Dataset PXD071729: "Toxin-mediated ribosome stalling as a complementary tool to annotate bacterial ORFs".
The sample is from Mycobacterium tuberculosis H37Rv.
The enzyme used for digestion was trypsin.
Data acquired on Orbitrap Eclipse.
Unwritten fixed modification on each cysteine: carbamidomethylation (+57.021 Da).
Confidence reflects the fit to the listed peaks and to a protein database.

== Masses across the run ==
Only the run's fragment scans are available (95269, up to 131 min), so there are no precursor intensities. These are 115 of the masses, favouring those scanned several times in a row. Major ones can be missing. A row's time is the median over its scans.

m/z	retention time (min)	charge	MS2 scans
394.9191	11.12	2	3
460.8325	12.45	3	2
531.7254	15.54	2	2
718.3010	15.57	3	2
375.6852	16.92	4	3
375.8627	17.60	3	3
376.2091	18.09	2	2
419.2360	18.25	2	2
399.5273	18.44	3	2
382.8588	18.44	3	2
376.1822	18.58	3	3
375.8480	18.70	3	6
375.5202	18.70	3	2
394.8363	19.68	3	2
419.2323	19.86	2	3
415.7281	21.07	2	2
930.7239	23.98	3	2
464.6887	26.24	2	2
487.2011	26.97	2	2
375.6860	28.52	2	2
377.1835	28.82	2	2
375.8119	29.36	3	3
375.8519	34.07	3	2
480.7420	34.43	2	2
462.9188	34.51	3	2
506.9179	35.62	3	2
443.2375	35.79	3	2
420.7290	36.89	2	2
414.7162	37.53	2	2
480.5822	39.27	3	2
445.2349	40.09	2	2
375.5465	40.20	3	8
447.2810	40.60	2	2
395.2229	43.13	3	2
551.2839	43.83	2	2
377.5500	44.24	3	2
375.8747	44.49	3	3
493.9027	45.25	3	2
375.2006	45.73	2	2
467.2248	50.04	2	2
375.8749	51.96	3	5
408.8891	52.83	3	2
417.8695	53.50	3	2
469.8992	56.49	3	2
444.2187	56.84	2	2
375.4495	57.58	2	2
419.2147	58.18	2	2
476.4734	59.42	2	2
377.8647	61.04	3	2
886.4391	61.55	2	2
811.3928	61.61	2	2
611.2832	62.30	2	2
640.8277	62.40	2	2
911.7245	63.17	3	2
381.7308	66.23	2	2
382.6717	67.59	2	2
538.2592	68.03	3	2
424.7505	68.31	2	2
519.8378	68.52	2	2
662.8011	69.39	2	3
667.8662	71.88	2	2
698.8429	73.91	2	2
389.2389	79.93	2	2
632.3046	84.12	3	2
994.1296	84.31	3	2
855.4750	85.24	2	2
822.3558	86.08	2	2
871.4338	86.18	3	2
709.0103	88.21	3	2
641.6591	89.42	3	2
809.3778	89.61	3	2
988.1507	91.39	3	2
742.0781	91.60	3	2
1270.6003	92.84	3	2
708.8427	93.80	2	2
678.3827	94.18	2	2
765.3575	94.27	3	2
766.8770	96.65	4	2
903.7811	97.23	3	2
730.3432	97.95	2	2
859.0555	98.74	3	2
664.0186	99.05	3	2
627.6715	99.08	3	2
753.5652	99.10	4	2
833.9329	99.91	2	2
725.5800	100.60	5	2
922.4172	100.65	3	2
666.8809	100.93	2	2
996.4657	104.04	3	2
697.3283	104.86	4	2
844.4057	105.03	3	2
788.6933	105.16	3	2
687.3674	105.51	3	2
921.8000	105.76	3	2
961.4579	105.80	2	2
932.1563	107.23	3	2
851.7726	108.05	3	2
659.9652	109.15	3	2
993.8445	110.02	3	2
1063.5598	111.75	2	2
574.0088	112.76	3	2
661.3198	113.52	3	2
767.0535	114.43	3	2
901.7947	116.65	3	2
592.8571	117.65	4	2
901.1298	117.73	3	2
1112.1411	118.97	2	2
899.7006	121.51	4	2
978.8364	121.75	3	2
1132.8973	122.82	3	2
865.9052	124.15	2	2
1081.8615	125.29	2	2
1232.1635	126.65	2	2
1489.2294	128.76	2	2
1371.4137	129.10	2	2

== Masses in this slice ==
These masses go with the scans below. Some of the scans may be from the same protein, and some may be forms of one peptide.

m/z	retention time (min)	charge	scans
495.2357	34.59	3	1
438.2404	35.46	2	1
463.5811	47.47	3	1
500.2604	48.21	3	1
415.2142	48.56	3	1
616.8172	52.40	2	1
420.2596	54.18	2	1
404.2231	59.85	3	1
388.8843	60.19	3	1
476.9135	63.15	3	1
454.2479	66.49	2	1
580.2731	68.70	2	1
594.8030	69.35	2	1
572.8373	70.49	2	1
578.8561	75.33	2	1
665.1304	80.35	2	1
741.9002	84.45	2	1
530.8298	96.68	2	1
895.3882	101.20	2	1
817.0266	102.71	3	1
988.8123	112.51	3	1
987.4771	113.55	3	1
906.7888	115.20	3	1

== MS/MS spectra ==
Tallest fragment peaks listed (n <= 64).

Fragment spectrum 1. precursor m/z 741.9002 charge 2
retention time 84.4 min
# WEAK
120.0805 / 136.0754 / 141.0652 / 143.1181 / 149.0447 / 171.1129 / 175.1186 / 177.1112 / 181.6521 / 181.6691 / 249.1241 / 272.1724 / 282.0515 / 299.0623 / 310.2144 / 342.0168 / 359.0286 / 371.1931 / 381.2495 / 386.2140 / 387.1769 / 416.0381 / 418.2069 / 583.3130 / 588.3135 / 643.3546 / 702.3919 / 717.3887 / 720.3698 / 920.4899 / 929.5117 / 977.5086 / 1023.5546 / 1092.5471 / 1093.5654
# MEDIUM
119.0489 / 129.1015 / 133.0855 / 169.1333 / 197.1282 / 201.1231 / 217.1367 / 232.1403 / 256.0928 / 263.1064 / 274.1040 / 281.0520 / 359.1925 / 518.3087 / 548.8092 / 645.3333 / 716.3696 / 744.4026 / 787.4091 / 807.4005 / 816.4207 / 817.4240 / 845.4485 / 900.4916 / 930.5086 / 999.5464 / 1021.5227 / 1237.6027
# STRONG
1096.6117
Peaks accounted for: b2-H2O at 141.0652; internal GI-CO at 143.1181; internal PV-CO at 169.1333; internal GI at 171.1129; y1 at 175.1186; internal PV at 197.1282; y2 at 232.1403; b3-H2O at 256.0928; b3 at 274.1040; internal IPV at 310.2144; internal PVIA at 381.2495; y4 at 418.2069; y12++ at 548.8092; b6 at 583.3130; y6 at 588.3135; y7 at 645.3333; y8 at 716.3696; y9 at 787.4091; y10 at 900.4916; y11 at 999.5464; y12 at 1096.6117
Shortlist:
1. GTDIPVIAAGGIADGR: very high, 99%
Source protein: Nitronate monooxygenase (Rv0021c, P71591)
Probable co-eluting peptide: LMSETLSSDPVFR/2 at m/z 741.37, with y4 at 518.3087; y6 at 720.3698; y7 at 807.4005; y8 at 920.4899; y11 at 1237.6027

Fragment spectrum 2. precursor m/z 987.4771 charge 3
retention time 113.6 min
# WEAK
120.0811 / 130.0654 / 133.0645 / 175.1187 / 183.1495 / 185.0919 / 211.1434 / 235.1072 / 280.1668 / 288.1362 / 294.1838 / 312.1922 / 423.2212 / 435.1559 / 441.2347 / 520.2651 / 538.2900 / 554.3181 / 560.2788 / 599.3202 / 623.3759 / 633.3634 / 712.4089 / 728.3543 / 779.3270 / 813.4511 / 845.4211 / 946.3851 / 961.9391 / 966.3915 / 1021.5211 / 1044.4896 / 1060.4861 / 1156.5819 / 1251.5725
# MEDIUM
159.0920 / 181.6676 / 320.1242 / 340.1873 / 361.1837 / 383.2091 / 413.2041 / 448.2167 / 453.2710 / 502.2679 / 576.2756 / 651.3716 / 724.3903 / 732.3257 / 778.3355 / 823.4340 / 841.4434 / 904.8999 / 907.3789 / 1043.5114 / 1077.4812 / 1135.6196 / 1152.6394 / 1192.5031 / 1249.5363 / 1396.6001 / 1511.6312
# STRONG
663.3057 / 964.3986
Peaks accounted for: immonium F at 120.0811; immonium W at 159.0920; y1 at 175.1187; internal PI-CO at 183.1495; internal PS at 185.0919; internal PI at 211.1434; internal TW at 288.1362; internal TPI-H2O at 294.1838; internal TPI at 312.1922; internal DFG at 320.1242; internal PIE at 340.1873; y3 at 361.1837; b3-H2O at 383.2091; internal PSID at 413.2041; internal TPIE at 441.2347; y4 at 448.2167; b4 at 502.2679; internal PIEPT at 538.2900; y6 at 576.2756; b5 at 599.3202; internal PIEPTL at 651.3716; y7 at 663.3057; b6 at 712.4089; y8 at 778.3355; a7 at 813.4511; b7-H2O at 823.4340; b7 at 841.4434; y18++ at 904.8999; y9 at 907.3789; y10-H2O at 946.3851; y10 at 964.3986; y21++ at 1060.4861; y11 at 1077.4812; b10 at 1152.6394; y12 at 1192.5031; y13 at 1249.5363; y14 at 1396.6001; y15 at 1511.6312
Shortlist:
1. ITWTPIEPTLPSIDFGDLGEDSGASGER: very high, 99%
Source protein: Uncharacterized protein (Rv2016, O53462)

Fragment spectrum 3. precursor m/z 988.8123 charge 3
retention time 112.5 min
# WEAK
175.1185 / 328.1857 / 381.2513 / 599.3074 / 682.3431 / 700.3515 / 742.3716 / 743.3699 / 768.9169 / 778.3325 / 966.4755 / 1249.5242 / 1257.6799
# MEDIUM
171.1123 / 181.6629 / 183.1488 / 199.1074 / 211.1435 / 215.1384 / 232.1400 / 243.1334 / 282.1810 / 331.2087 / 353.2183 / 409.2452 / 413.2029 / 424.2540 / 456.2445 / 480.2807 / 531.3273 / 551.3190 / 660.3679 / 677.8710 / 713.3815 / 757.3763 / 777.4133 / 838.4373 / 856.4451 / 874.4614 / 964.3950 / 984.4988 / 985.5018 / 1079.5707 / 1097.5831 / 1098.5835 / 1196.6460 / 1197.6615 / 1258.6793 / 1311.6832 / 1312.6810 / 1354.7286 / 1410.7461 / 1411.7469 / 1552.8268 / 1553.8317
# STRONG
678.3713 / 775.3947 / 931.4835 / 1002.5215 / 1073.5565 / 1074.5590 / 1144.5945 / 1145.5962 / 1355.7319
Peaks accounted for: none made
Shortlist: no confident match

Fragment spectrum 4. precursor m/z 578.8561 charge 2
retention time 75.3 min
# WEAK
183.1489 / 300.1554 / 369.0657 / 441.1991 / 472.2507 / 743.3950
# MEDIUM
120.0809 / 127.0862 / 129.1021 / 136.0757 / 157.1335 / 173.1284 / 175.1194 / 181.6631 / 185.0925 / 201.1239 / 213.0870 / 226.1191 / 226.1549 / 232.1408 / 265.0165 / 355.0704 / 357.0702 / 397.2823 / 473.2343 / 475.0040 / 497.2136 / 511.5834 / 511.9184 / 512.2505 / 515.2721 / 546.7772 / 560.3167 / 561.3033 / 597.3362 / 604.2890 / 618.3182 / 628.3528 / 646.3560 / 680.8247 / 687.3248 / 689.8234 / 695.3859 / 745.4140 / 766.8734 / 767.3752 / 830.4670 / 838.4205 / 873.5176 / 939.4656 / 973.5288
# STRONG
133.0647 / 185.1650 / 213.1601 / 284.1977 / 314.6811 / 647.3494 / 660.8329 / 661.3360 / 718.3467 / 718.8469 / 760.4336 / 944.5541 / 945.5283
Peaks accounted for: y1 at 175.1194; a2 at 185.1650; b2 at 213.1601; b3 at 284.1977; b4 at 397.2823; y5 at 560.3167; y6 at 647.3494; y7 at 760.4336; y8 at 873.5176; y9 at 944.5541
Shortlist:
1. IVAILSSAQVR: very high, 99%
Source protein: Multifunctional fusion protein (argF, A0A655IZ28)

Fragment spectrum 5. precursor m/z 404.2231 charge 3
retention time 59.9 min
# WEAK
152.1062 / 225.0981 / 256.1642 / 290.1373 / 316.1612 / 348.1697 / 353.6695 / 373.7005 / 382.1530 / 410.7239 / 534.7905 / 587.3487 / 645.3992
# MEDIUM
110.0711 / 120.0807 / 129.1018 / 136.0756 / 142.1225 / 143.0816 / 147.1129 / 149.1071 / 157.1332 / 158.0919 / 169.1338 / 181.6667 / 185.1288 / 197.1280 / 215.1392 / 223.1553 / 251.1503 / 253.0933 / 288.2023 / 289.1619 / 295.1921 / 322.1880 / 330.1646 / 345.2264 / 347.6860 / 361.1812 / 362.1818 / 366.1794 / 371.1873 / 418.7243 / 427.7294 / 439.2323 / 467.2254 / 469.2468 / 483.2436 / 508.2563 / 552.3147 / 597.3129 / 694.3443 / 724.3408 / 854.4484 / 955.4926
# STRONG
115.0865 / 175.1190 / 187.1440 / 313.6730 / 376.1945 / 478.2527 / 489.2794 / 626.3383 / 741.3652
Peaks accounted for: immonium H at 110.0711; a2 at 115.0865; b2 at 143.0816; internal AL-CO at 157.1332; y1-NH3 at 158.0919; y1 at 175.1190; internal AL at 185.1288; internal LT-CO at 187.1440; internal LT-H2O at 197.1280; internal LT at 215.1392; internal HL-CO at 223.1553; internal DH-CO at 225.0981; internal HL at 251.1503; internal DH at 253.0933; b3 at 256.1642; y3 at 289.1619; y6++ at 313.6730; internal TLD at 330.1646; y7-H2O++ at 362.1818; internal LDH at 366.1794; y7++ at 371.1873; y4 at 376.1945; y8-H2O++ at 418.7243; y8++ at 427.7294; internal TLDH at 467.2254; y9-H2O++ at 469.2468; y9++ at 478.2527; y5 at 489.2794; y10++ at 534.7905; y6 at 626.3383; y7-NH3 at 724.3408; y7 at 741.3652; y8 at 854.4484; y9 at 955.4926
Shortlist:
1. AALTLDHLSGGR: very high, 99%
Source protein: Putative coenzyme F420-dependent oxidoreductase Rv3520c (Rv3520c, O53565)

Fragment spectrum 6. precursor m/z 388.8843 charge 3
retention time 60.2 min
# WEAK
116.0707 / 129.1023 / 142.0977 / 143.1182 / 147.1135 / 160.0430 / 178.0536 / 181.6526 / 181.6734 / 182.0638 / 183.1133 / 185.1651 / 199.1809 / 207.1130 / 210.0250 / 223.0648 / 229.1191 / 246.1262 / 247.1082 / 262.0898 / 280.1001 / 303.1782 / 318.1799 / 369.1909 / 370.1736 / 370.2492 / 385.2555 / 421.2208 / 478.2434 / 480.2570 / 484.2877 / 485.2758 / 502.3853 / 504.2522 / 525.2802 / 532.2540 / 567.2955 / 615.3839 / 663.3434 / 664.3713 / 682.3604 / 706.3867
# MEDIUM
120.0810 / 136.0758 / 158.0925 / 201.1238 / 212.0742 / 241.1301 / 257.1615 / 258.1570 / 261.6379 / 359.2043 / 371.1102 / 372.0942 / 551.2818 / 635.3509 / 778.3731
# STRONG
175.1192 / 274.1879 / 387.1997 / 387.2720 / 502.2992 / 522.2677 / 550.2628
Peaks accounted for: immonium Y at 136.0758; y1-NH3 at 158.0925; y1 at 175.1192; internal ID-CO at 201.1238; internal ID at 229.1191; b2-NH3 at 241.1301; y2-NH3 at 257.1615; b2 at 258.1570; y2 at 274.1879; a3 at 359.2043; b3-H2O at 369.1909; b3-NH3 at 370.1736; y3-NH3 at 370.2492; b3 at 387.1997; y3 at 387.2720; y4-H2O at 484.2877; y4-NH3 at 485.2758; y4 at 502.2992; a4 at 522.2677; b4-H2O at 532.2540; b4 at 550.2628; y5 at 615.3839; a5 at 635.3509; b5 at 663.3434; b6 at 778.3731
Shortlist:
1. TREYIDIVR: very high, 99%
Source protein: Putative coenzyme F420-dependent oxidoreductase Rv3520c (Rv3520c, O53565)

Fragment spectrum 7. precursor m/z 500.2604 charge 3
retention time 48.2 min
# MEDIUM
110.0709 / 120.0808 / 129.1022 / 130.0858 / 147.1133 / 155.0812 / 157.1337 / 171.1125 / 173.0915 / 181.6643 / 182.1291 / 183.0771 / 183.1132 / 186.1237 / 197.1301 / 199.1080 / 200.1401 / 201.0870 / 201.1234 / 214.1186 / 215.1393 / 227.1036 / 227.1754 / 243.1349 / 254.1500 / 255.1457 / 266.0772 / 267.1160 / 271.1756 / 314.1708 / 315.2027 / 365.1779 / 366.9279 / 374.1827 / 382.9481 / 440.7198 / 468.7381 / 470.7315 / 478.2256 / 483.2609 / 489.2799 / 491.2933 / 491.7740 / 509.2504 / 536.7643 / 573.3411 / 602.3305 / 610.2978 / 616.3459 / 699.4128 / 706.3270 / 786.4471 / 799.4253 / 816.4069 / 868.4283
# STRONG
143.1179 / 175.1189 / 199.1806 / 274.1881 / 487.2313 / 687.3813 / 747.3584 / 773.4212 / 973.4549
Peaks accounted for: immonium H at 110.0709; y1 at 175.1189; a2 at 199.1806; b2 at 227.1754; internal IEA at 314.1708; y7-H2O++ at 365.1779; y7++ at 374.1827; y9-H2O++ at 478.2256; y9++ at 487.2313; y5 at 509.2504; y10++ at 536.7643; y6 at 610.2978; y7 at 747.3584; y9 at 973.4549
Shortlist:
1. IIEAVPEHTGGGYR: very high, 99%
Source protein: HTH hxlR-type domain-containing protein (Rv1725c, P71983)

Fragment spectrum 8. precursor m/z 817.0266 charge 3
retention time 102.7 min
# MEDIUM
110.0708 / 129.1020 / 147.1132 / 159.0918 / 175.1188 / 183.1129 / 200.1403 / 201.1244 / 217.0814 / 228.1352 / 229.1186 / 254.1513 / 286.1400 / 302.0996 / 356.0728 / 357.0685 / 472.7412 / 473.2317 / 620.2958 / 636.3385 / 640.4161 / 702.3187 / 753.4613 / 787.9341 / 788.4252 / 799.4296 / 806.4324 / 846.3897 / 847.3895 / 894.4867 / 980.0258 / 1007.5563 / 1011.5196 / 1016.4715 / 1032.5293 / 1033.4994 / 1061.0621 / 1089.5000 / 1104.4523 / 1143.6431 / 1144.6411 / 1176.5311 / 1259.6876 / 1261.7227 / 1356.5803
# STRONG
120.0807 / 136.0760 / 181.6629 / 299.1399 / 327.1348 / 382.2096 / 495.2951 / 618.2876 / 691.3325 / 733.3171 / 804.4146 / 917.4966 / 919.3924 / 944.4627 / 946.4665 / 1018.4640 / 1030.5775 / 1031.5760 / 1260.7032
Peaks accounted for: immonium W at 159.0918; y1 at 175.1188; b3 at 302.0996; y5 at 618.2876; y6 at 733.3171; y7 at 919.3924; y8 at 1018.4640; y9 at 1089.5000; b11 at 1104.4523; y10 at 1176.5311
Shortlist:
1. GDEITDAVMDGPASAVWDEAENR isolated at M+1: high, 90%
Source protein: Multifunctional fusion protein (argF, A0A655IZ28)

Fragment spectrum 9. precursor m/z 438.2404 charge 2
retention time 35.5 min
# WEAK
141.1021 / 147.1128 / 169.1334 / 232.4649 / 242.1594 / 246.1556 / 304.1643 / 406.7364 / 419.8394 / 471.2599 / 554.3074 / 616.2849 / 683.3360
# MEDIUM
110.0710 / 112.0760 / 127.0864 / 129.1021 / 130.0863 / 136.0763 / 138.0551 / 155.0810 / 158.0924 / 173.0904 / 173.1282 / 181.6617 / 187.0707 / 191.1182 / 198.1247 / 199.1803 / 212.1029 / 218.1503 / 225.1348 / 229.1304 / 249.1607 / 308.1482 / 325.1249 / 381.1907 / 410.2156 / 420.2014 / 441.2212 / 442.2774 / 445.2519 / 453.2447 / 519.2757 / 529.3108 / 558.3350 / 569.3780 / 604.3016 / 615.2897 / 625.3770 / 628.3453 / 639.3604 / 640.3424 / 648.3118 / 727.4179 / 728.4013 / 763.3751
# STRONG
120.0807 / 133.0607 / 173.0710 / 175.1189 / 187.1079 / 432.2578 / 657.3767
Peaks accounted for: immonium F at 120.0807; y1-NH3 at 158.0924; y1 at 175.1189; a2 at 191.1182; y2-NH3 at 229.1304; y2 at 246.1556; y4 at 442.2774; y5 at 529.3108; y6-H2O at 639.3604; y6-NH3 at 640.3424; y6 at 657.3767; y7 at 728.4013
Shortlist:
1. FAQSPVAR: very high, 99%
Source protein: Conserved protein (Rv0121c, O07171)

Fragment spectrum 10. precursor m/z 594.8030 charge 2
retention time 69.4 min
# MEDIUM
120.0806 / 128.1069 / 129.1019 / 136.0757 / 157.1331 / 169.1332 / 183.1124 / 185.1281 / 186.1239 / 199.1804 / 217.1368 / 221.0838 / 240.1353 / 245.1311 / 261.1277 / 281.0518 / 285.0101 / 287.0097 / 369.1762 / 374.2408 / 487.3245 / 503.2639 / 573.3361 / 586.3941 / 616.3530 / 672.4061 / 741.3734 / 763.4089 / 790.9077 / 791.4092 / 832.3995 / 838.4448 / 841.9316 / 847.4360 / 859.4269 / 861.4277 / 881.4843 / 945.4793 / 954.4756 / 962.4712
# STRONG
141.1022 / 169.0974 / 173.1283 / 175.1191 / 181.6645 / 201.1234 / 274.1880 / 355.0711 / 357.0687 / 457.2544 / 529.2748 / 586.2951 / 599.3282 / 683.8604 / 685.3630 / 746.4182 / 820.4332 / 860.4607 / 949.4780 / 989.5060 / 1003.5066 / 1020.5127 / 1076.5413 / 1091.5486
Peaks accounted for: immonium F at 120.0806; a2 at 141.1022; b2 at 169.0974; y1 at 175.1191; b3 at 240.1353; b4 at 369.1762; y5 at 503.2639; parent-NH3++ at 586.2951; y6 at 616.3530; y7 at 763.4089; y8 at 820.4332; y9 at 949.4780; y10 at 1020.5127; y11 at 1091.5486
Shortlist:
1. PAAEGFLAAADR: high, 90%
Probable co-eluting peptide: LSENCVLNLK/2 at m/z 595.32, with b2 at 201.1234; y3 at 374.2408; y4 at 487.3245; y5 at 586.3941; y8 at 989.5060; y9 at 1076.5413

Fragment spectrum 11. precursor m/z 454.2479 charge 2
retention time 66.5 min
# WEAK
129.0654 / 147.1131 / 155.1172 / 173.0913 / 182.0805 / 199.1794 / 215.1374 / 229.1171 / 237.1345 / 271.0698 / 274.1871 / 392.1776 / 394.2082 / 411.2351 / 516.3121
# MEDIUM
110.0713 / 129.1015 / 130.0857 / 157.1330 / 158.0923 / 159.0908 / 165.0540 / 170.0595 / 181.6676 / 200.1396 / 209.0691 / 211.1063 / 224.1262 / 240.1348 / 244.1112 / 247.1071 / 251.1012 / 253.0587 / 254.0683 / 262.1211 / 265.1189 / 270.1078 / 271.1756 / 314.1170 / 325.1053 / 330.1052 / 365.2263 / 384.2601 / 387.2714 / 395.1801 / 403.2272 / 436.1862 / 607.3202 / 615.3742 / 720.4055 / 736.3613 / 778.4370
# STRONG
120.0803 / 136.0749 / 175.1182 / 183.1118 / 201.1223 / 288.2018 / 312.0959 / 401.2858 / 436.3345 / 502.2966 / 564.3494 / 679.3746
Relative to scan 6, the neutral mass is about 257.15 Da lighter. Shared peaks include scan 6's y1, y2, y3, y4 and y5.
Peaks accounted for: immonium Y at 136.0749; y1-NH3 at 158.0923; y1 at 175.1182; a2 at 265.1189; y2 at 274.1871; y3 at 387.2714; y4 at 502.2966; y5 at 615.3742; y6 at 778.4370
Shortlist:
1. EYIDIVR: very high, 99%
Source protein: Putative coenzyme F420-dependent oxidoreductase Rv3520c (Rv3520c, O53565)

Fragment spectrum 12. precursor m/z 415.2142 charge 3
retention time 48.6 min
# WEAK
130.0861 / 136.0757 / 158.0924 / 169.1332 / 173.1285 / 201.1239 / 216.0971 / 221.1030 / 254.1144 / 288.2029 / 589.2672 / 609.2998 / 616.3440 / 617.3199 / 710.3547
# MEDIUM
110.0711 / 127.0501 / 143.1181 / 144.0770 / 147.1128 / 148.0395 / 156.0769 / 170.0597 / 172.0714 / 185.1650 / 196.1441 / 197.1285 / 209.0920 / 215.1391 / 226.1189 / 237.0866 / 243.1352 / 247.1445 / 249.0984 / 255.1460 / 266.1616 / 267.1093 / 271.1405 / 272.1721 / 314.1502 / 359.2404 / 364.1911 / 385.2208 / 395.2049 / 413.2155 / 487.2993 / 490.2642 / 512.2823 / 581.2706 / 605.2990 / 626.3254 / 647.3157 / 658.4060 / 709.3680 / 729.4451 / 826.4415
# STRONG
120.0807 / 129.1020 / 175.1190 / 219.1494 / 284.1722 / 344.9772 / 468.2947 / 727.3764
Peaks accounted for: none made
Shortlist: no peptide assigned
Several fragments fit a peptide of similar m/z: NGVFVTNVEHK/3 at m/z 415.22, with y1 at 147.1128; b2 at 172.0714; b3 at 271.1405; y2 at 284.1722; y3 at 413.2155; y4 at 512.2823; y5 at 626.3254; y6 at 727.3764; y7 at 826.4415

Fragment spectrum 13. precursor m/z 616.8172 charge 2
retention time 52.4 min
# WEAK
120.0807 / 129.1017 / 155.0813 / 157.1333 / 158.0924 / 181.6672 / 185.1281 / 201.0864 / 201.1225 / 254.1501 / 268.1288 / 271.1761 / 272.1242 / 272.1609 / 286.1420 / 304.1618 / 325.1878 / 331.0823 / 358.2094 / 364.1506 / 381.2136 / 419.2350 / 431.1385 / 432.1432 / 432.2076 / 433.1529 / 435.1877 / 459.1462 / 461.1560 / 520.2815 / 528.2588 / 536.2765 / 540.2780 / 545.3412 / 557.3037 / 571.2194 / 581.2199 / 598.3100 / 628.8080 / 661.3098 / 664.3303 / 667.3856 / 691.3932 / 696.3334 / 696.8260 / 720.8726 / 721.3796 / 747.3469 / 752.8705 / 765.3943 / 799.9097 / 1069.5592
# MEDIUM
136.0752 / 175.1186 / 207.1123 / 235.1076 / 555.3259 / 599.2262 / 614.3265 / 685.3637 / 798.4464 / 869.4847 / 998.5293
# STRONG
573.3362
Peaks accounted for: immonium Y at 136.0752; y1-NH3 at 158.0924; y1 at 175.1186; a2 at 207.1123; b2 at 235.1076; internal PGV at 254.1501; internal GVE-H2O at 268.1288; internal AEA at 272.1242; internal GVE at 286.1420; y2 at 304.1618; b3 at 364.1506; b4 at 435.1877; y5-NH3 at 540.2780; y5 at 557.3037; y6 at 614.3265; y7 at 685.3637; y8 at 798.4464; y9 at 869.4847; y10 at 998.5293; y11 at 1069.5592
Shortlist:
1. YAEALAGPGVER: very high, 99%
Source protein: Ribosomal RNA small subunit methyltransferase G (rsmG, P9WGW9)

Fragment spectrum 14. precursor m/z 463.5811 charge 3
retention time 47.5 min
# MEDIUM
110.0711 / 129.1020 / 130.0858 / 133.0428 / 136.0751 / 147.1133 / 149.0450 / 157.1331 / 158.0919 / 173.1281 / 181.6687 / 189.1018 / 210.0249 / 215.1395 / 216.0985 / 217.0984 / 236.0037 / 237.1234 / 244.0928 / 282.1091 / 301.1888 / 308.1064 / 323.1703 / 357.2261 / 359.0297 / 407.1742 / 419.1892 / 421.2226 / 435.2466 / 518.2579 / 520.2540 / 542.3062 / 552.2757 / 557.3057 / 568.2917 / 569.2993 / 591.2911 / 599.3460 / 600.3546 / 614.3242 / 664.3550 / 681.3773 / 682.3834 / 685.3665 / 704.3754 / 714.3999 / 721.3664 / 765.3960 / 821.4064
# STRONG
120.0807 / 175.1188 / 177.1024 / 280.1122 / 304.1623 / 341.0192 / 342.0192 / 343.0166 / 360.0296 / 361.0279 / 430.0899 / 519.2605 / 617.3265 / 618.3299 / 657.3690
Against scan 13, this peptide measures about 156.10 Da heavier. Recurring here: that scan's y1, y2, y5, y6 and y7. Shifted by that mass: that scan's b3 to 520.2540 (b4 here), b4 to 591.2911 (b5 here).
Peaks accounted for: immonium Y at 136.0751; y1-NH3 at 158.0919; y1 at 175.1188; y2 at 304.1623; y9++ at 435.2466; b4 at 520.2540; y5 at 557.3057; b5 at 591.2911; y6 at 614.3242; y7 at 685.3665; b6 at 704.3754
Shortlist:
1. RYAEALAGPGVER: very high, 99%
Source protein: Ribosomal RNA small subunit methyltransferase G (rsmG, P9WGW9)
Probable co-eluting peptide: CFVVDER/2 at m/z 462.72, with b2 at 308.1064; b3 at 407.1742; y3 at 419.1892; y4 at 518.2579; y5 at 617.3265

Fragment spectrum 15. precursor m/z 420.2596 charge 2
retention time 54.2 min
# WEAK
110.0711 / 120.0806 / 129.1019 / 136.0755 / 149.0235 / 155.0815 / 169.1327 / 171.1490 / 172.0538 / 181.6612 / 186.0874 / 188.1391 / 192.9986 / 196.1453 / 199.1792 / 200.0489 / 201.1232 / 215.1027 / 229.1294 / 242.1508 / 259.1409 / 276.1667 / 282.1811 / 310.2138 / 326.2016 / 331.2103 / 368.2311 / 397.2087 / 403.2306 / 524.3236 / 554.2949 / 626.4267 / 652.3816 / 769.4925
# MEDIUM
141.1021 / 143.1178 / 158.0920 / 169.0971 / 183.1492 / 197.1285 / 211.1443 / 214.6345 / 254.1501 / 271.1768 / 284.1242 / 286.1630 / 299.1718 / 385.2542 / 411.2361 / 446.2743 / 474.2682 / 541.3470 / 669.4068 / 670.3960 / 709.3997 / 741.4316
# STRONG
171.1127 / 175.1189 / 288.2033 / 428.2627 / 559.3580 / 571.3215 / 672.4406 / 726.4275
Peaks accounted for: a2 at 143.1178; internal PG at 155.0815; y1-NH3 at 158.0920; b2 at 171.1127; y1 at 175.1189; internal LP-CO at 183.1492; internal GQ at 186.0874; internal LP at 211.1443; y4++ at 214.6345; internal QL at 242.1508; internal PGV at 254.1501; y5++ at 271.1768; b3 at 299.1718; y3 at 331.2103; y4-NH3 at 411.2361; y4 at 428.2627; y5-NH3 at 524.3236; y5 at 541.3470; y6-NH3 at 652.3816; y6 at 669.4068; y7-NH3 at 709.3997; y7 at 726.4275
Shortlist:
1. IGQLPGVR: very high, 99%
Source protein: Uncharacterized protein Rv3786c (Rv3786c, P9WKW9) (or a close relative)
Probable co-eluting peptide: VAVPADLR/2 at m/z 420.75, with y2 at 288.2033; y3 at 403.2306; y4 at 474.2682; y5 at 571.3215; y7 at 741.4316

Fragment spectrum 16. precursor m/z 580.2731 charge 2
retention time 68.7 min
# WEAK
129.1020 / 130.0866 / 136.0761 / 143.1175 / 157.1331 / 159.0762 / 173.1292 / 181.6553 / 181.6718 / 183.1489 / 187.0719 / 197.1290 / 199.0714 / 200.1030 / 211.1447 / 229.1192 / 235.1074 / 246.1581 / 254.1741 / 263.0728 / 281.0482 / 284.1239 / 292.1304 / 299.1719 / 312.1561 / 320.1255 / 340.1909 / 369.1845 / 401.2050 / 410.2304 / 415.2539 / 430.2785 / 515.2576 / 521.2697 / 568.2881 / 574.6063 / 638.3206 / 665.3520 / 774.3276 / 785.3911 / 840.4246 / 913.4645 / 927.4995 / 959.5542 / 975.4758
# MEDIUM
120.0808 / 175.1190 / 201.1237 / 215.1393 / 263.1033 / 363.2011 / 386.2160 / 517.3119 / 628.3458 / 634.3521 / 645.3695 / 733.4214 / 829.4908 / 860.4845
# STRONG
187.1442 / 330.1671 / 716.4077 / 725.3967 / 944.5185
Peaks accounted for: immonium F at 120.0808; y1 at 175.1190; internal EPG at 284.1239; a3 at 292.1304; b3 at 320.1255; y7++ at 363.2011; y4-NH3 at 369.1845; y4 at 386.2160; y5 at 515.2576; y6 at 628.3458; y7 at 725.3967; b7 at 774.3276; y8 at 840.4246
Shortlist:
1. GDFDPLEPGGR: very high, 99%
Source protein: Uncharacterized protein Rv3786c (Rv3786c, P9WKW9)

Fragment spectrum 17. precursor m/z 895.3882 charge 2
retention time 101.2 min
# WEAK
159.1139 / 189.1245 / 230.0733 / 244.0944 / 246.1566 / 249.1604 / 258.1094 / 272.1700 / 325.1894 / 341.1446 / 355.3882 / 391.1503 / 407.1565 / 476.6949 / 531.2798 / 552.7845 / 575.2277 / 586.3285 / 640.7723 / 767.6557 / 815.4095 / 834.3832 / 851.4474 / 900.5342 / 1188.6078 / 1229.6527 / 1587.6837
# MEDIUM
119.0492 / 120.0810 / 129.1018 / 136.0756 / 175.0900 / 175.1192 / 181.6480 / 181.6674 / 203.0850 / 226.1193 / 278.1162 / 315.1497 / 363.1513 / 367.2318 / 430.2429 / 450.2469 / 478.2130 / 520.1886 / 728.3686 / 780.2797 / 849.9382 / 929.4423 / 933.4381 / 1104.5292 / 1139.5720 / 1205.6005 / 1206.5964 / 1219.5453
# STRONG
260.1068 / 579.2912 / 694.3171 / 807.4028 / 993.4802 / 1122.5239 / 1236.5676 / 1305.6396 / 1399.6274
Peaks accounted for: immonium F at 120.0810; immonium Y at 136.0756; a2 at 175.0900; y1 at 175.1192; b2 at 203.0850; internal NE at 244.0944; y2 at 246.1566; b3 at 260.1068; internal YN at 278.1162; a4 at 363.1513; b4 at 391.1503; internal YNE at 407.1565; y4 at 450.2469; y5 at 579.2912; y6 at 694.3171; y7 at 807.4028; y8 at 993.4802; y9 at 1122.5239; y10-NH3 at 1219.5453; y10 at 1236.5676; y11 at 1399.6274; y13 at 1587.6837
Shortlist:
1. MAGMYNEWLDEGFAR: very high, 99%
Source protein: Putative coenzyme F420-dependent oxidoreductase Rv3520c (Rv3520c, O53565)

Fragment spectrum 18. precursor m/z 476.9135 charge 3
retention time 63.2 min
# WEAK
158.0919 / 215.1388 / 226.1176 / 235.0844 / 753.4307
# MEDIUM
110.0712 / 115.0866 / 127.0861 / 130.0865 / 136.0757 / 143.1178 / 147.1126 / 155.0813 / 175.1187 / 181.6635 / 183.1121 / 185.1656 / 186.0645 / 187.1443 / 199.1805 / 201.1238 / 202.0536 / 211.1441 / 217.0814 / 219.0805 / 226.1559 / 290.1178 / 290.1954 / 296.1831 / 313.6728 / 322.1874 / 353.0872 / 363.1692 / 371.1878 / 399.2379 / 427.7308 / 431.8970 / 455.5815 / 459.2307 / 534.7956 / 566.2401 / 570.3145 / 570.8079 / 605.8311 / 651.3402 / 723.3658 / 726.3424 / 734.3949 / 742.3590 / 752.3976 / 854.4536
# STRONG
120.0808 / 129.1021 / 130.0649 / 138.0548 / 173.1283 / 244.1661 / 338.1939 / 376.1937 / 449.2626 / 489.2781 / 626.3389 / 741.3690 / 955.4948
Compared with scan 5, this peptide measures about 218.07 Da heavier. The peaks in common include scan 5's y6, y6++, y7, y7++, y8, y8++, y9 and y10++.
Peaks accounted for: immonium H at 110.0712; b2-CH4SO at 155.0813; y1-NH3 at 158.0919; y1 at 175.1187; b2 at 219.0805; b3-CH4SO at 226.1176; b3 at 290.1178; y6++ at 313.6728; y7++ at 371.1878; y4 at 376.1937; y8++ at 427.7308; parent-CH4SO+++ at 455.5815; y5 at 489.2781; y10++ at 534.7956; y11++ at 570.3145; y12++ at 605.8311; y6 at 626.3389; y7-H2O at 723.3658; y7 at 741.3690; y8 at 854.4536; y9 at 955.4948
Shortlist:
1. AM[+15.9949]AALTLDHLSGGR: very high, 99%
Source protein: Putative coenzyme F420-dependent oxidoreductase Rv3520c (Rv3520c, O53565)

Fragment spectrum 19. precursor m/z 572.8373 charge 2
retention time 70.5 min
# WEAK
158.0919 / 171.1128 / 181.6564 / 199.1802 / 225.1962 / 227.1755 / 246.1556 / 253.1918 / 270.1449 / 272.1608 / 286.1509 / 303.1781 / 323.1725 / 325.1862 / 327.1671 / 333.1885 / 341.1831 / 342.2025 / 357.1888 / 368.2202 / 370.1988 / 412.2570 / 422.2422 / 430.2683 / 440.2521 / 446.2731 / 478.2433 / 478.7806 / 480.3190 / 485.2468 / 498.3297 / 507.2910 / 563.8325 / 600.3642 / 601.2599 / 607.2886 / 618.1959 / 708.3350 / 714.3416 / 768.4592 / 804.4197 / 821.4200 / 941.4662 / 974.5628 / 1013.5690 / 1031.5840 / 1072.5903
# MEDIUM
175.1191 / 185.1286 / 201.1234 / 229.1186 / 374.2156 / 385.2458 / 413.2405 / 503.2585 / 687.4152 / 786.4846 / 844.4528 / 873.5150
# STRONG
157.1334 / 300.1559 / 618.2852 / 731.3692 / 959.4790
Peaks accounted for: y1-NH3 at 158.0919; b2 at 171.1128; y1 at 175.1191; y2 at 246.1556; b3 at 272.1608; y3 at 333.1885; b4-H2O at 341.1831; b5-H2O at 440.2521; y4 at 446.2731; y9-H2O++ at 478.7806; y10-H2O++ at 507.2910; parent-H2O++ at 563.8325; y6 at 687.4152; y7 at 786.4846; y8 at 873.5150; y9 at 974.5628; y10-H2O at 1013.5690; y10 at 1031.5840
Shortlist:
1. LGTSVIQLSAR: high, 90%
Source protein: Putative coenzyme F420-dependent oxidoreductase Rv3520c (Rv3520c, O53565)
Probable co-eluting peptide: AIDLIDEAGAR/2 at m/z 572.30, with b2 at 185.1286; b3 at 300.1559; y3 at 303.1781; y4 at 374.2156; b4 at 413.2405; y5 at 503.2585; y6 at 618.2852; y7 at 731.3692; y8 at 844.4528; y9 at 959.4790

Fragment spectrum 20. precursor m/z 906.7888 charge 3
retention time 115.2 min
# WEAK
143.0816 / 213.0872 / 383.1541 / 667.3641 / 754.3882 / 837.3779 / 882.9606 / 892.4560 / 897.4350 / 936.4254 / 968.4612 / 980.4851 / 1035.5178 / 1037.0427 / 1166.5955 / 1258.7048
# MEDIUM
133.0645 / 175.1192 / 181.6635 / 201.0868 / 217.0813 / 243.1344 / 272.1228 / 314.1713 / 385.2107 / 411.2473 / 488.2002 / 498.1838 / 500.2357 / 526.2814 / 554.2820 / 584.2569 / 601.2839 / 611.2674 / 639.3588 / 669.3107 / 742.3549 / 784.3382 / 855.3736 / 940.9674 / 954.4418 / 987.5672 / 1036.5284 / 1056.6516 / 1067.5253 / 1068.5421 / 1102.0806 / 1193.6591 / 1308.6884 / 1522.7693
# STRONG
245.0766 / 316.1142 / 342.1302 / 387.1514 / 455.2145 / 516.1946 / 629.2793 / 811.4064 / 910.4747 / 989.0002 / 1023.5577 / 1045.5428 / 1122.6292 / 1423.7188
Peaks accounted for: internal AA at 143.0816; y1 at 175.1192; internal EA at 201.0868; internal PD at 213.0872; a2 at 217.0813; internal EI at 243.1344; b2 at 245.0766; internal EAA at 272.1228; internal AEI at 314.1713; b3 at 316.1142; internal PDE at 342.1302; internal AAEI at 385.2107; b4 at 387.1514; y3 at 411.2473; internal IPDE at 455.2145; a5 at 488.2002; b5-H2O at 498.1838; b5 at 516.1946; internal PDELV at 554.2820; a6 at 601.2839; b6-H2O at 611.2674; b6 at 629.2793; y5 at 639.3588; internal PDELVD at 669.3107; b7 at 742.3549; y6 at 754.3882; y7 at 811.4064; y16++ at 882.9606; y8-H2O at 892.4560; y8 at 910.4747; b9-H2O at 936.4254; b9 at 954.4418; y18-NH3++ at 980.4851; y18++ at 989.0002; y9 at 1023.5577; y19-H2O++ at 1036.5284; y19++ at 1045.5428; y20++ at 1102.0806; y10 at 1122.6292; y21++ at 1166.5955; y11 at 1193.6591; y12 at 1308.6884; y13 at 1423.7188
Shortlist:
1. DEAAEIIPDELVDDAVIVGDIDHVR: very high, 99%
Source protein: Putative coenzyme F420-dependent oxidoreductase Rv3520c (Rv3520c, O53565)

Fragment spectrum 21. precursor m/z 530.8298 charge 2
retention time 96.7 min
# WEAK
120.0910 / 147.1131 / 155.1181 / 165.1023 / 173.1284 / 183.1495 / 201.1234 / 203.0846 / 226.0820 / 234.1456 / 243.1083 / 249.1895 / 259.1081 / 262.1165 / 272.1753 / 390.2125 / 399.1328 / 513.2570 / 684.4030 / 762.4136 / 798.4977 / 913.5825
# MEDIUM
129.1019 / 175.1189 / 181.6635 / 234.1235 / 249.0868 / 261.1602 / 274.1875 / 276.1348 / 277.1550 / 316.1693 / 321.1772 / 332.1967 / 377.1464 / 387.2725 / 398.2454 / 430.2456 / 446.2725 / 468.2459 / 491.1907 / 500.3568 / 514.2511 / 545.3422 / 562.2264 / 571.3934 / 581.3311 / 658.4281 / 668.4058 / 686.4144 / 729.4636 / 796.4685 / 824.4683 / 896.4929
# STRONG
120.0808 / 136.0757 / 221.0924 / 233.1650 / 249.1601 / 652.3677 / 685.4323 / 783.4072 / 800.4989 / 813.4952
Peaks accounted for: immonium F at 120.0808; y1 at 175.1189; a2 at 233.1650; b2 at 261.1602; b3 at 332.1967; y4 at 446.2725; y5 at 545.3422; y6 at 658.4281; y7 at 729.4636; y8 at 800.4989; y9 at 913.5825
Shortlist:
1. FLAALVGTIR: very high, 99%
Source protein: Uncharacterized protein (Rv2016, O53462)

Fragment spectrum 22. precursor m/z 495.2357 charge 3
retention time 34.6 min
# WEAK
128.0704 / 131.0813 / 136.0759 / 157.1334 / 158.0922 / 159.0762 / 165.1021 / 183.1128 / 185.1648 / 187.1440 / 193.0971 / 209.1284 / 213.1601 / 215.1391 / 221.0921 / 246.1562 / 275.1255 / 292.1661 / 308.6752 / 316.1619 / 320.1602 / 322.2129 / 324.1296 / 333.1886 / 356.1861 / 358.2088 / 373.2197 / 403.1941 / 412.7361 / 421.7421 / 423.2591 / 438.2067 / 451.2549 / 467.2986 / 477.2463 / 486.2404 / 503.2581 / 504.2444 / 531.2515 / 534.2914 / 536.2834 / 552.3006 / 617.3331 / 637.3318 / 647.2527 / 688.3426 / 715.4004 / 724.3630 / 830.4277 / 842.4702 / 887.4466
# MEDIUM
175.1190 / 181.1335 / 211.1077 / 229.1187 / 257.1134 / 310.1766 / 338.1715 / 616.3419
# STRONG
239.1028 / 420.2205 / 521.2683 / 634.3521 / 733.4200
Peaks accounted for: immonium Y at 136.0759; y1-NH3 at 158.0922; y1 at 175.1190; b2-H2O at 257.1134; b2 at 275.1255; b6++ at 324.1296; y3 at 373.2197; y4 at 536.2834; y5 at 637.3318; b6 at 647.2527; y6 at 724.3630
Shortlist:
1. HHAGDEISTYPTR: high, 90%
Source protein: Uncharacterized protein (Rv2016, O53462)

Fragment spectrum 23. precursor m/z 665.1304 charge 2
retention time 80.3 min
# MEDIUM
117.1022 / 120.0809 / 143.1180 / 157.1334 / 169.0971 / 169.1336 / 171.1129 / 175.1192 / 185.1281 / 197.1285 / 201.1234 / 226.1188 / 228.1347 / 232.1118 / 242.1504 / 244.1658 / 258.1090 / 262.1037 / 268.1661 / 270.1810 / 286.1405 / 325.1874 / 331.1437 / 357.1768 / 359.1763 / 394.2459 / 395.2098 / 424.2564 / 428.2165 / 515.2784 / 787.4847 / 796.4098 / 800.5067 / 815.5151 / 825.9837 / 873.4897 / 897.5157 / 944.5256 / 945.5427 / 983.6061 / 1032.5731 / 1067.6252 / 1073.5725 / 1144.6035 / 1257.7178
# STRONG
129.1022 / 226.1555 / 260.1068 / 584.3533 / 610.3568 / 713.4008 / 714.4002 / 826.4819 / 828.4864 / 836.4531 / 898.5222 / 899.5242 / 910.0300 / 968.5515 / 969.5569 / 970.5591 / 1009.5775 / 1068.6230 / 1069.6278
Peaks accounted for: none made
Shortlist: unknown
Several fragments fit a peptide of similar m/z: VCVAALEPAAGLR/2 at m/z 663.86, with y1 at 175.1192; b2 at 260.1068; b3 at 359.1763; y6 at 584.3533; y8 at 826.4819; y9 at 897.5157; y10 at 968.5515; y11 at 1067.6252

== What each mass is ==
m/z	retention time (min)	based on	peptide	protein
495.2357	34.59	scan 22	HHAGDEISTYPTR	Uncharacterized protein (O53462)
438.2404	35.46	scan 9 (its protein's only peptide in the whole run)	FAQSPVAR	Conserved protein (O07171) (rests on one peptide)
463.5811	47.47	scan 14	RYAEALAGPGVER	rsmG
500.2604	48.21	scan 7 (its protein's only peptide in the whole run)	IIEAVPEHTGGGYR	HTH hxlR-type domain-containing protein (P71983) (rests on one peptide)
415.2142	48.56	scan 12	no label	-
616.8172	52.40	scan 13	YAEALAGPGVER	rsmG
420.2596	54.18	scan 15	IGQLPGVR	Rv3786c (or a close relative)
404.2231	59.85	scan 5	AALTLDHLSGGR	Rv3520c
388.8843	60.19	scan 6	TREYIDIVR	Rv3520c
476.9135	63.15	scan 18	AM[+15.9949]AALTLDHLSGGR	Rv3520c
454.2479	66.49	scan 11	EYIDIVR	Rv3520c
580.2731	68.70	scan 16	GDFDPLEPGGR	Rv3786c
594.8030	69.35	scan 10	PAAEGFLAAADR	-
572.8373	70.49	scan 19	LGTSVIQLSAR	Rv3520c
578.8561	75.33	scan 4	IVAILSSAQVR	argF
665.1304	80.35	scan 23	no label	-
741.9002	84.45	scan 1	GTDIPVIAAGGIADGR	Nitronate monooxygenase (P71591)
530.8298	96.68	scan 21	FLAALVGTIR	Uncharacterized protein (O53462)
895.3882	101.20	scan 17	MAGMYNEWLDEGFAR	Rv3520c
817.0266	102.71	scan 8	GDEITDAVMDGPASAVWDEAENR isolated at M+1	argF
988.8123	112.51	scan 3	no label	-
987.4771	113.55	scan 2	ITWTPIEPTLPSIDFGDLGEDSGASGER	Uncharacterized protein (O53462)
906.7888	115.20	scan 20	DEAAEIIPDELVDDAVIVGDIDHVR	Rv3520c

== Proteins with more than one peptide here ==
- Scans 2, 21 and 22: 3 peptides of Uncharacterized protein (Rv2016, O53462). These scans cover residues 8-17, 88-100 and 164-191 of its 191 residues.
- Scans 4 and 8: 2 peptides of Multifunctional fusion protein (argF, A0A655IZ28). These scans cover residues 270-292 and 341-351 of its 486 residues.
- Scans 5, 6, 11, 17, 18, 19 and 20: 7 peptides of Putative coenzyme F420-dependent oxidoreductase Rv3520c (Rv3520c, O53565). These scans cover residues 63-73, 79-92, 120-128, 202-216 and 292-316 of its 347 residues.
- Scans 13 and 14: 2 peptides of Ribosomal RNA small subunit methyltransferase G (rsmG, P9WGW9). These scans cover residues 21-33 of its 224 residues.
- Scans 15 and 16: 2 peptides of Uncharacterized protein Rv3786c (Rv3786c, P9WKW9). These scans cover residues 177-184 and 244-254 of its 407 residues. 1 of the peptides could also come from a close relative.